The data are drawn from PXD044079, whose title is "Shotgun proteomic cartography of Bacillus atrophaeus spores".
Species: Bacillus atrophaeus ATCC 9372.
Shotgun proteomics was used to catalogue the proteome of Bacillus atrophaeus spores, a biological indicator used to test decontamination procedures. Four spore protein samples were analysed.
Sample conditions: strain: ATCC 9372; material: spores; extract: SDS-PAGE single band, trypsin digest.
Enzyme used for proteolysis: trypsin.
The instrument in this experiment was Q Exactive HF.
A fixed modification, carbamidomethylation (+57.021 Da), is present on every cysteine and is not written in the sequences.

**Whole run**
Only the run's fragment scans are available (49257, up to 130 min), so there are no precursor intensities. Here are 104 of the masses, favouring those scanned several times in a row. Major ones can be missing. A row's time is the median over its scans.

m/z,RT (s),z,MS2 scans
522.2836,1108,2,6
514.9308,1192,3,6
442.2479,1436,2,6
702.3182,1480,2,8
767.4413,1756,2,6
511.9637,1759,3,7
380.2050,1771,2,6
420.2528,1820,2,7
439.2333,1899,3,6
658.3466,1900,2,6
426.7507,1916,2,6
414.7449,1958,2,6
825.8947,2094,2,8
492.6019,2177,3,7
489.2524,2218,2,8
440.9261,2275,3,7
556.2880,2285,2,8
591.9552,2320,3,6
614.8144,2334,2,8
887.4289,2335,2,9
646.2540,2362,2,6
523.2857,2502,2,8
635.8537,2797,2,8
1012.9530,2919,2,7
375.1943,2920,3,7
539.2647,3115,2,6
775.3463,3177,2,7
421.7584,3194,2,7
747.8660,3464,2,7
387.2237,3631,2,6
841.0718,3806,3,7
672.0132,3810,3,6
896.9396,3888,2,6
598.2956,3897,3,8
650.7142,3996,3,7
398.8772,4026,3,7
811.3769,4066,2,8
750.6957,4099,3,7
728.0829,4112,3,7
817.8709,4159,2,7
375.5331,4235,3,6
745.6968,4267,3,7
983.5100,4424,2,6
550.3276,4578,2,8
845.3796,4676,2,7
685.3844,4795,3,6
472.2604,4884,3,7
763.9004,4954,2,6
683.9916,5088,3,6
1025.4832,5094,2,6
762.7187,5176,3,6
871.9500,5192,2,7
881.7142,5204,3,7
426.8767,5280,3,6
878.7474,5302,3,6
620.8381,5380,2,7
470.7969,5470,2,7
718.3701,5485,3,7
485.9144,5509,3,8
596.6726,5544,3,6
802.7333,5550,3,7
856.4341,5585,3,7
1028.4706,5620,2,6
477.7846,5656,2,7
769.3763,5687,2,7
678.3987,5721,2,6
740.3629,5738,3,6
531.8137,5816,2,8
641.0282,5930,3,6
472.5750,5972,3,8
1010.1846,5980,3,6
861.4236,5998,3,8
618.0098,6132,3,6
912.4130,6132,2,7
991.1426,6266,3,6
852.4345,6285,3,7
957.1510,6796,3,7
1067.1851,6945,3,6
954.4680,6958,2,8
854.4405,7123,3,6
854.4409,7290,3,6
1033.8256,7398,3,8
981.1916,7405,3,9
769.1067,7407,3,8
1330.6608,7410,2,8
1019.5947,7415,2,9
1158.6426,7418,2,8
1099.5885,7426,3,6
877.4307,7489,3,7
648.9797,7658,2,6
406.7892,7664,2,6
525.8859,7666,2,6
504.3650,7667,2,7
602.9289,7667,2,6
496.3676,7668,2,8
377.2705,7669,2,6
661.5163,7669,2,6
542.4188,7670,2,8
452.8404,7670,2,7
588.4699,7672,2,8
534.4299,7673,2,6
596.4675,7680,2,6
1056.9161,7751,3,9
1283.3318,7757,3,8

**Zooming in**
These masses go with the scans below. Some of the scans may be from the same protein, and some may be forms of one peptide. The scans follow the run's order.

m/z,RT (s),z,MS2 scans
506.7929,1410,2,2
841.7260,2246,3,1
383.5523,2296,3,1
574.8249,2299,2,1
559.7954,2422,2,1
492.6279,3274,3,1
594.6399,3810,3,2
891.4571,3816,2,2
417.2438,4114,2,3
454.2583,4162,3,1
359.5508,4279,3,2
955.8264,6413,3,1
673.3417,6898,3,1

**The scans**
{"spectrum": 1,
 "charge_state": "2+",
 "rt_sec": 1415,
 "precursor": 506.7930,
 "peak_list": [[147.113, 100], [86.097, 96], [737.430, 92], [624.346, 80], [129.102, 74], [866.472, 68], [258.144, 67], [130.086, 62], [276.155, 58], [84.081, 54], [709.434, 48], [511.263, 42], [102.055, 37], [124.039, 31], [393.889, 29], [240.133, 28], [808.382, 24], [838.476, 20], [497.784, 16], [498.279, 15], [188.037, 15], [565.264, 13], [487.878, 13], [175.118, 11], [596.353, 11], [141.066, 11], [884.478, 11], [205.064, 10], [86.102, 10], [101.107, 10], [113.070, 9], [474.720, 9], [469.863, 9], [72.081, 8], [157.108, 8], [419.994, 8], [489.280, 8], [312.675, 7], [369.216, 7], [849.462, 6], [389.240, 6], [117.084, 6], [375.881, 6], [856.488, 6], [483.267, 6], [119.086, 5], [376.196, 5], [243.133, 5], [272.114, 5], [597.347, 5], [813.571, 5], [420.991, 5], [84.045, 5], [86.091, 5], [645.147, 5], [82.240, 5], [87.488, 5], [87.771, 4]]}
Top candidate: RPQELIEK - secure
Protein: PTS fructose transporter subunit IIA (BATR1942_04965, A0ABM5LVH5)
Fragment matches: imm. E-H2O at 84.045, imm. K-NH3 at 84.081, imm. L/I at 86.097, imm. K at 101.107, imm. E at 102.055, y1-H2O at 129.102, y1-NH3 at 130.086, y1 at 147.113, EL internal at 243.133, y2-H2O at 258.144, y2 at 276.155, b5²⁺ at 312.675, b6²⁺ at 369.216, y3 at 389.240, a4 at 483.267, prec-H2O²⁺ at 497.784, prec-NH3²⁺ at 498.279, b4 at 511.263, a5 at 596.353, b5 at 624.346, a6 at 709.434, b6 at 737.430, a7 at 838.476, b7 at 866.472

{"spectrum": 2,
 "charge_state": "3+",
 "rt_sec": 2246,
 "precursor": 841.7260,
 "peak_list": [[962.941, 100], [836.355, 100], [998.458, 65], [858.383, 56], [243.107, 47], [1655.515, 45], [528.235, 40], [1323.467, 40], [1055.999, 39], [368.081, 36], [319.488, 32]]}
Top candidate: AVNQDAPIYKGNGGGSSAGSEEAESK - uncertain
Protein: PTS fructose transporter subunit IIA (BATR1942_04965, A0ABM5LVH5), if the peptide is right
Fragment matches: NQ internal at 243.107, b5 at 528.235, y8 at 836.355, y20²⁺ at 962.941, y21²⁺ at 998.458

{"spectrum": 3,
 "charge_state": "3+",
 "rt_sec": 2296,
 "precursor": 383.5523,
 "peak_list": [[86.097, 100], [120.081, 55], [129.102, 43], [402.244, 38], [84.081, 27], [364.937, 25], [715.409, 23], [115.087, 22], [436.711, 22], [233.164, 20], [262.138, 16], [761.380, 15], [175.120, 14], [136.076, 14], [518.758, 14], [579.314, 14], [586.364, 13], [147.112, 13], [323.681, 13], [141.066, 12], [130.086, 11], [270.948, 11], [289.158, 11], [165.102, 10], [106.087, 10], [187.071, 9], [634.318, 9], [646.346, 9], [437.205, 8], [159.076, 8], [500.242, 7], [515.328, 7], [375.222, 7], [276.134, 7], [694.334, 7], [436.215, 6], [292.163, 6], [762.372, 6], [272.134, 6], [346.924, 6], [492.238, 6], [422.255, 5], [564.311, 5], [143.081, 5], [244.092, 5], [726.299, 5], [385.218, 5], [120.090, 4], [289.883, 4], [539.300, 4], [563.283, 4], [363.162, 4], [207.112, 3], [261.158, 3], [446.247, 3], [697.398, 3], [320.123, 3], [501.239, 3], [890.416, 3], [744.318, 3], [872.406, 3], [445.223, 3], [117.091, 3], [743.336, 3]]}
Top candidate: AAYKEAILNR - secure
Protein: PTS fructose transporter subunit IIA (BATR1942_04965, A0ABM5LVH5)
Fragment matches: imm. K-NH3 at 84.081, imm. L/I at 86.097, a2 at 115.087, imm. Y at 136.076, b2 at 143.081, y1 at 175.120, y2-NH3 at 272.134, y2 at 289.158, y3-NH3 at 385.218, y3 at 402.244, y7²⁺ at 422.255, y4 at 515.328, y9²⁺ at 539.300, b5 at 563.283, y5 at 586.364, b6 at 634.318, y6-H2O at 697.398, y6 at 715.409

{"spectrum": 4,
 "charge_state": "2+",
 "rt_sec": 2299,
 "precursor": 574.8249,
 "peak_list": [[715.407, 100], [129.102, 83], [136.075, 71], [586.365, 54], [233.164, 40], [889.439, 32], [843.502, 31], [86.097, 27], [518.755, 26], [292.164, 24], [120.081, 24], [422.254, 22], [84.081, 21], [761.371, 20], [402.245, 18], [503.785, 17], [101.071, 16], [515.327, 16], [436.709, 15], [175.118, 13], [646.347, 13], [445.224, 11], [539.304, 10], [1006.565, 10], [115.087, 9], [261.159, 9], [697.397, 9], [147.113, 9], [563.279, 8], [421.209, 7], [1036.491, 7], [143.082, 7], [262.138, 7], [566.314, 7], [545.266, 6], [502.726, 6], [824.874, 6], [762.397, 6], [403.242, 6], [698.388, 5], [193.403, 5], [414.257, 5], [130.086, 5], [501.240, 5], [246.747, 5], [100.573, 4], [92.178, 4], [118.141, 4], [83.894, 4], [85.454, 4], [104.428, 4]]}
The same neutral mass as scan 3, at another charge and at about the same time. Recurring here: that scan's b5, y1, y3, y4, y5, y6, y7²⁺ and y9²⁺.
Top candidate: AAYKEAILNR - secure
Protein: PTS fructose transporter subunit IIA (BATR1942_04965, A0ABM5LVH5)
Fragment matches: imm. K-NH3 at 84.081, imm. L/I at 86.097, a2 at 115.087, imm. Y at 136.075, b2 at 143.082, y1 at 175.118, YK internal at 292.164, y3 at 402.245, YKE internal at 421.209, y7²⁺ at 422.254, y8²⁺ at 503.785, y4 at 515.327, y9²⁺ at 539.304, b5-H2O at 545.266, b5 at 563.279, prec-NH3²⁺ at 566.314, y5 at 586.365, y6-H2O at 697.397, y6 at 715.407, y7 at 843.502, y8 at 1006.565

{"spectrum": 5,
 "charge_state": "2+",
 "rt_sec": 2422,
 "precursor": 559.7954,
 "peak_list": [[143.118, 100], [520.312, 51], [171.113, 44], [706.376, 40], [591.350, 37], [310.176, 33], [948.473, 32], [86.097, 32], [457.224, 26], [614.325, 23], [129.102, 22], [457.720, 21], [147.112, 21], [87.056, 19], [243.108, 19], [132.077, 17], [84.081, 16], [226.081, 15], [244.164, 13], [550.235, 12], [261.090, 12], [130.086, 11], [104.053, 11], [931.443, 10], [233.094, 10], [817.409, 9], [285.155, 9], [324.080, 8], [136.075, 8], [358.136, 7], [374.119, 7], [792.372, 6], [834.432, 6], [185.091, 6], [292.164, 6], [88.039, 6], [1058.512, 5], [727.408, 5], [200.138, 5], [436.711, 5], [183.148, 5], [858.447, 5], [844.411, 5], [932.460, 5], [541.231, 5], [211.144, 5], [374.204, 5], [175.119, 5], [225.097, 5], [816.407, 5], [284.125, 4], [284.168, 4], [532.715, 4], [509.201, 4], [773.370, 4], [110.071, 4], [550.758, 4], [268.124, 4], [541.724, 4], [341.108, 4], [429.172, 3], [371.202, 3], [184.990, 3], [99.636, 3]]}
Top candidate: AVNQDAPIYK - secure
Protein: PTS fructose transporter subunit IIA (BATR1942_04965, A0ABM5LVH5)
Fragment matches: imm. K-NH3 at 84.081, imm. L/I at 86.097, imm. N at 87.056, imm. D at 88.039, y1-H2O at 129.102, y1-NH3 at 130.086, imm. Y at 136.075, a2 at 143.118, y1 at 147.112, b2 at 171.113, PI-CO internal at 183.148, PI internal at 211.144, NQ internal at 243.108, DAP internal at 284.125, b3 at 285.155, y2-H2O at 292.164, y2 at 310.176, NQD internal at 358.136, PIY internal at 374.204, NQDA internal at 429.172, y4 at 520.312, y5 at 591.350, y6 at 706.376, y7-NH3 at 817.409, y7 at 834.432, y8-NH3 at 931.443, y8 at 948.473

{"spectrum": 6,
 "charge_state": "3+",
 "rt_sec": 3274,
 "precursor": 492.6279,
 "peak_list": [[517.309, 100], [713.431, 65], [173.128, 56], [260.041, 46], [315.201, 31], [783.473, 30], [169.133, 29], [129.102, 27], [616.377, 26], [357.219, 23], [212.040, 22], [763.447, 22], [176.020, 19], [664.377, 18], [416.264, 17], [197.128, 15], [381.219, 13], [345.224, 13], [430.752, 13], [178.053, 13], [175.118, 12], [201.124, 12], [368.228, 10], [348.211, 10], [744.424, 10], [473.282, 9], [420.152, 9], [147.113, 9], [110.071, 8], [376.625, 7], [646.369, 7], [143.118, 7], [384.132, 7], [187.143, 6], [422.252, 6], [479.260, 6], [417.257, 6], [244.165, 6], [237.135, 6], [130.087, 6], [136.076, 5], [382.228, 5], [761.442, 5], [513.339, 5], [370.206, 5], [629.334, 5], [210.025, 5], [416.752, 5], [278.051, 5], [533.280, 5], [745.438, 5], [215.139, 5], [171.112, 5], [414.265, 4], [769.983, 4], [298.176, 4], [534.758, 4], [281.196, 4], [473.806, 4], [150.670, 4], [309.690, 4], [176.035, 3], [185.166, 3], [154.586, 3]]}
Top candidate: GKHVLEVPVTAGIR - secure
Protein: PTS fructose transporter subunit IIA (BATR1942_04965, A0ABM5LVH5)
Fragment matches: imm. H at 110.071, GI-CO internal at 143.118, VP-CO internal at 169.133, GI internal at 171.112, VT-CO internal at 173.128, y1 at 175.118, VP internal at 197.128, VT internal at 201.124, HV internal at 237.135, PVT internal at 298.176, y3 at 345.224, y7-H2O²⁺ at 348.211, y7²⁺ at 357.219, b7²⁺ at 382.228, y4 at 416.264, b4 at 422.252, b8²⁺ at 430.752, HVLE internal at 479.260, y5 at 517.309, y6 at 616.377, b6-H2O at 646.369, b6 at 664.377, y7 at 713.431, b7-H2O at 745.438, b7 at 763.447

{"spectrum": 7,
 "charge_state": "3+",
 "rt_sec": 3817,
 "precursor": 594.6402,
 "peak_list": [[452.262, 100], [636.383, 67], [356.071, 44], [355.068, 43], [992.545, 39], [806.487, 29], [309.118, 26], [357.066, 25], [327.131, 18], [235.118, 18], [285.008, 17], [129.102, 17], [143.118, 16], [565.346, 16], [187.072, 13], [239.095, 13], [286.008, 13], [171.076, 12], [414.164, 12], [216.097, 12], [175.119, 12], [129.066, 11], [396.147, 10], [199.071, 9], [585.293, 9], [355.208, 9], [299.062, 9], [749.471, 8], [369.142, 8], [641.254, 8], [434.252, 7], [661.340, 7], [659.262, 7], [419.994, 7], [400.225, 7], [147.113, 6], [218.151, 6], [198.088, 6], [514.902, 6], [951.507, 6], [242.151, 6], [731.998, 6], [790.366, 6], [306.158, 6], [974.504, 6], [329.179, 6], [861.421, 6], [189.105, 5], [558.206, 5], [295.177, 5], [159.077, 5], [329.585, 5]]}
Top candidate: ESQSSTGIGEGIAIPHAK - secure
Protein: PTS fructose transporter subunit IIA (BATR1942_04965, A0ABM5LVH5)
Fragment matches: y1-H2O at 129.102, y1 at 147.113, TG internal at 159.077, GE internal at 187.072, SQ-H2O internal at 198.088, b2-H2O at 199.071, SQ internal at 216.097, y2 at 218.151, PH internal at 235.118, GIA internal at 242.151, PHA internal at 306.158, b3-H2O at 327.131, TGIG internal at 329.179, y3 at 355.208, b4-H2O at 414.164, y4-H2O at 434.252, y4 at 452.262, y5 at 565.346, y6 at 636.383, b7-H2O at 659.262, y7 at 749.471, b8 at 790.366, y8 at 806.487, y10 at 992.545

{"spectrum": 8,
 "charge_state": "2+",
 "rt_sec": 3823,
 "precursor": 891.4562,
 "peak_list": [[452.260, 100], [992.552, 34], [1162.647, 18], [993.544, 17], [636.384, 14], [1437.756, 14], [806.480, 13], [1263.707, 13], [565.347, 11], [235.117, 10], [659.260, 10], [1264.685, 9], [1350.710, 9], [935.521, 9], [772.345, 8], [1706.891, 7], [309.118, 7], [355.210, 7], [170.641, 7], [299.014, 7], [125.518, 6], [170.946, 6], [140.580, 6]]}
Same neutral mass as scan 7, in a different charge state and at about the same time. Shared peaks include scan 7's y3, y4, y5, y6, y8 and y10.
Top candidate: ESQSSTGIGEGIAIPHAK - secure
Protein: PTS fructose transporter subunit IIA (BATR1942_04965, A0ABM5LVH5)
Fragment matches: PH internal at 235.117, y3 at 355.210, y4 at 452.260, y5 at 565.347, y6 at 636.384, b7-H2O at 659.260, b8-H2O at 772.345, y8 at 806.480, y9 at 935.521, y10 at 992.552, y12 at 1162.647, y13 at 1263.707, y15 at 1437.756

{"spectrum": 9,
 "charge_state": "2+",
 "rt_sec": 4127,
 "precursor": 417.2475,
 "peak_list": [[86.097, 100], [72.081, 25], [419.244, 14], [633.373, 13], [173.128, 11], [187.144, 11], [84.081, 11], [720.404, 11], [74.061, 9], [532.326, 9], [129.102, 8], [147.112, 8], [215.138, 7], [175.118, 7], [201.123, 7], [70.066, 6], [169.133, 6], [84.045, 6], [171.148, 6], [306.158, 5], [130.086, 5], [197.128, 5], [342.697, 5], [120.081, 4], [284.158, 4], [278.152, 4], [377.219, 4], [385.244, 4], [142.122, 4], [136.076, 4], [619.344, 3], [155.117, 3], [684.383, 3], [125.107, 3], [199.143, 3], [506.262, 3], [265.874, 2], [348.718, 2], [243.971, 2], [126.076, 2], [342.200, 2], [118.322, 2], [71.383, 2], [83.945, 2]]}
Top candidate: LSTLLMR - secure
Protein: PTS fructose transporter subunit IIA (BATR1942_04965, A0ABM5LVH5)
Fragment matches: imm. T at 74.061, imm. L/I at 86.097, a2 at 173.128, y1 at 175.118, TL-CO internal at 187.144, TL-H2O internal at 197.128, b2 at 201.123, TL internal at 215.138, b3-H2O at 284.158, y2 at 306.158, y3 at 419.244, y4 at 532.326, y5 at 633.373, y6 at 720.404

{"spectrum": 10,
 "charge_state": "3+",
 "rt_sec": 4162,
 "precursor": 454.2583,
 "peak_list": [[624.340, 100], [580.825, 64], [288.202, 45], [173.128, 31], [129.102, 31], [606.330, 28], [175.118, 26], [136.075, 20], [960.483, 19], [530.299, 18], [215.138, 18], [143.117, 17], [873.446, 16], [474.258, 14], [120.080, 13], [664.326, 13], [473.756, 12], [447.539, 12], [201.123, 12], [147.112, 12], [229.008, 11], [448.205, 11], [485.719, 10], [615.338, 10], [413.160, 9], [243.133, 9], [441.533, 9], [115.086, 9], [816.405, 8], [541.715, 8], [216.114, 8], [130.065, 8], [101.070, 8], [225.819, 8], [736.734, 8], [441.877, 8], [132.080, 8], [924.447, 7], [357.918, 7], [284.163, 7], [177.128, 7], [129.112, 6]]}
Top candidate: LSTLLMREEIR - secure
Protein: PTS fructose transporter subunit IIA (BATR1942_04965, A0ABM5LVH5)
Fragment matches: imm. R at 129.112, a2 at 173.128, y1 at 175.118, b2 at 201.123, TL internal at 215.138, EI internal at 243.133, b3-H2O at 284.163, y2 at 288.202, y7²⁺ at 473.756, y7²⁺ 13C at 474.258, y8²⁺ at 530.299, y9²⁺ at 580.825, y10-H2O²⁺ at 615.338, y10²⁺ at 624.340, y6-NH3 at 816.405

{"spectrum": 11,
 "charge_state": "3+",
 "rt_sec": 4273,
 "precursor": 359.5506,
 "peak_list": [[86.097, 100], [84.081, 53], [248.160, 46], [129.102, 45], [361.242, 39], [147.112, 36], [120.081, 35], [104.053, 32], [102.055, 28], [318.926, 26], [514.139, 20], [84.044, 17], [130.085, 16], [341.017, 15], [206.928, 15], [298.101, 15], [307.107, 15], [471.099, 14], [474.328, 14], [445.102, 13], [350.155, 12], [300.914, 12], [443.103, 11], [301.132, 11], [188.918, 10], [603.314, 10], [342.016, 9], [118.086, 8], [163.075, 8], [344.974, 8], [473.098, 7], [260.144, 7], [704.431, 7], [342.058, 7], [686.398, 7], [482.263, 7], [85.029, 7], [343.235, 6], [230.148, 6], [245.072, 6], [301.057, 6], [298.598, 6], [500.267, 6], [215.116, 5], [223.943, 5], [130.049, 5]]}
Top candidate: MKITELLTK - secure
Protein: PTS fructose transporter subunit IIA (BATR1942_04965, A0ABM5LVH5)
Fragment matches: imm. E-H2O at 84.044, imm. K-NH3 at 84.081, imm. L/I at 86.097, imm. E at 102.055, imm. M at 104.053, y1-H2O at 129.102, y1-NH3 at 130.085, y1 at 147.112, y2-H2O at 230.148, y2 at 248.160, b2 at 260.144, y3-H2O at 343.235, y3 at 361.242, y4 at 474.328, b5 at 603.314, y6-H2O at 686.398, y6 at 704.431

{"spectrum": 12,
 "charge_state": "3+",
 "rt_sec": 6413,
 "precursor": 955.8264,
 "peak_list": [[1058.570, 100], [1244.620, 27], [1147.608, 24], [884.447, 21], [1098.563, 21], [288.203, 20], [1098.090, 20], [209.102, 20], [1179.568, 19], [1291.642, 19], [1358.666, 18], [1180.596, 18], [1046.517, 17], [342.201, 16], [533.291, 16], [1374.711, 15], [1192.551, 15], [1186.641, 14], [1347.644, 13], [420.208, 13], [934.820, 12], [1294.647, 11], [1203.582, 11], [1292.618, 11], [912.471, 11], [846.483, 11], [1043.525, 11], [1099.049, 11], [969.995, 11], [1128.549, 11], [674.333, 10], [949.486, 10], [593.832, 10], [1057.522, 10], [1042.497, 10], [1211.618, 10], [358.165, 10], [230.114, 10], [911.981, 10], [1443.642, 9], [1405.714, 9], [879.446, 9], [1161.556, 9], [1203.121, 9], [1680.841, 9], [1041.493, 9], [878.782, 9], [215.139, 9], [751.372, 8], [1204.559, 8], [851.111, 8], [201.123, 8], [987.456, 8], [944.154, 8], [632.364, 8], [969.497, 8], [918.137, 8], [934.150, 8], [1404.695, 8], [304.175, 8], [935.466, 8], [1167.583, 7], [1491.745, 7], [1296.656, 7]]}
Top candidate: HALTAQEIEDAPAIIVAADKQVEM(ox)ER isolated at M+1 - probable
Protein: PTS fructose transporter subunit IIA (BATR1942_04965, A0ABM5LVH5)
Fragment matches: b2 at 209.102, b3-H2O at 304.175, b13²⁺ at 674.333, b7 at 751.372, prec-CH4SO³⁺ at 934.150, y7 at 935.466, prec-H2O³⁺ at 949.486, y9-CH4SO at 1057.522, b11-H2O at 1161.556, b11 at 1179.568, y10 at 1192.551, y11 at 1291.642, b13 at 1347.644, y12 at 1404.695
Likely interfering peptide: LTTQQVEKDFTSLGMKPDTIVLSGEK, charge 3, m/z 955.84; its peaks: b2 at 215.139, y4 at 420.208, y5 at 533.291, y6 at 632.364, y10 at 1058.570

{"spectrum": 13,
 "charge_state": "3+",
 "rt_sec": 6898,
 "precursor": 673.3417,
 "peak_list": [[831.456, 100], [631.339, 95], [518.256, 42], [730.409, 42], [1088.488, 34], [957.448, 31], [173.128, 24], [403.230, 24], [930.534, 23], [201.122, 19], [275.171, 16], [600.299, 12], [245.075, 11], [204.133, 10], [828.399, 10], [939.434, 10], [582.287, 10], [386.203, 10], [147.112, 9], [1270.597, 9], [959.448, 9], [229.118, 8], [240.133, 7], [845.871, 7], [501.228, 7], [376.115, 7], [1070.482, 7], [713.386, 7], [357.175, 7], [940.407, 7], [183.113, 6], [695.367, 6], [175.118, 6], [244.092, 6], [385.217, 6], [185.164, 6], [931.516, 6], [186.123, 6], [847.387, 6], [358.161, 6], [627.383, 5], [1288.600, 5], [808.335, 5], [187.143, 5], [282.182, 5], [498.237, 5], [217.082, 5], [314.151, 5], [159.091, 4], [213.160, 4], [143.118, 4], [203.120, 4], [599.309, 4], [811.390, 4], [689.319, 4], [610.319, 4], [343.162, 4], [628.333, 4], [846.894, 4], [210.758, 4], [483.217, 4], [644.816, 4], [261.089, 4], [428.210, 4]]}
Top candidate: EKENVIDEMVTVLDQAGK - secure
Protein: PTS fructose transporter subunit IIA (BATR1942_04965, A0ABM5LVH5)
Fragment matches: y1 at 147.112, VT-CO internal at 173.128, VT-H2O internal at 183.113, VI-CO internal at 185.164, y2-H2O at 186.123, VT internal at 201.122, y2 at 204.133, VI internal at 213.160, DE-CO internal at 217.082, ID internal at 229.118, b2-H2O at 240.133, EN internal at 244.092, DE internal at 245.075, EM internal at 261.089, y3 at 275.171, ENV internal at 343.162, LDQ internal at 357.175, IDE internal at 358.161, DEM internal at 376.115, y4-H2O at 385.217, y4-NH3 at 386.203, y4 at 403.230, LDQA internal at 428.210, b4-H2O at 483.217, b4 at 501.228, y5 at 518.256, b5-H2O at 582.287, b5 at 600.299, y6 at 631.339, b11²⁺ at 644.816, b6-H2O at 695.367, b6 at 713.386, y7 at 730.409, b7-NH3 at 811.390, b7 at 828.399, y8 at 831.456, y9 at 930.534, b8-H2O at 939.434, b8 at 957.448, b9-H2O at 1070.482, b9 at 1088.488, b11-H2O at 1270.597, b11 at 1288.600

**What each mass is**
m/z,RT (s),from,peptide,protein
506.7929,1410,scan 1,RPQELIEK,PTS fructose transporter subunit IIA (A0ABM5LVH5)
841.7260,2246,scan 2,AVNQDAPIYKGNGGGSSAGSEEAESK (uncertain),"PTS fructose transporter subunit IIA (A0ABM5LVH5), if the peptide is right"
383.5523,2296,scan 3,AAYKEAILNR,PTS fructose transporter subunit IIA (A0ABM5LVH5)
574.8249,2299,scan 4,AAYKEAILNR,PTS fructose transporter subunit IIA (A0ABM5LVH5)
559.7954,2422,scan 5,AVNQDAPIYK,PTS fructose transporter subunit IIA (A0ABM5LVH5)
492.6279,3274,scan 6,GKHVLEVPVTAGIR,PTS fructose transporter subunit IIA (A0ABM5LVH5)
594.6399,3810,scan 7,ESQSSTGIGEGIAIPHAK,PTS fructose transporter subunit IIA (A0ABM5LVH5)
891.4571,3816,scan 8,ESQSSTGIGEGIAIPHAK,PTS fructose transporter subunit IIA (A0ABM5LVH5)
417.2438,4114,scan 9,LSTLLMR,PTS fructose transporter subunit IIA (A0ABM5LVH5)
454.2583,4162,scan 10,LSTLLMREEIR,PTS fructose transporter subunit IIA (A0ABM5LVH5)
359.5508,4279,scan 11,MKITELLTK,PTS fructose transporter subunit IIA (A0ABM5LVH5)
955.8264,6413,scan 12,HALTAQEIEDAPAIIVAADKQVEM(ox)ER isolated at M+1,PTS fructose transporter subunit IIA (A0ABM5LVH5)
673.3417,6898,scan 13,EKENVIDEMVTVLDQAGK,PTS fructose transporter subunit IIA (A0ABM5LVH5)

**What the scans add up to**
- Scans 1, 3, 4, 5, 6, 7, 8, 9, 10, 11, 12 and 13: 10 peptides of PTS fructose transporter subunit IIA (BATR1942_04965, A0ABM5LVH5). These scans cover residues 1-9, 20-37, 42-69, 120-130, 214-239 and 242-273 of its 633 residues. Scan 2 may belong here too.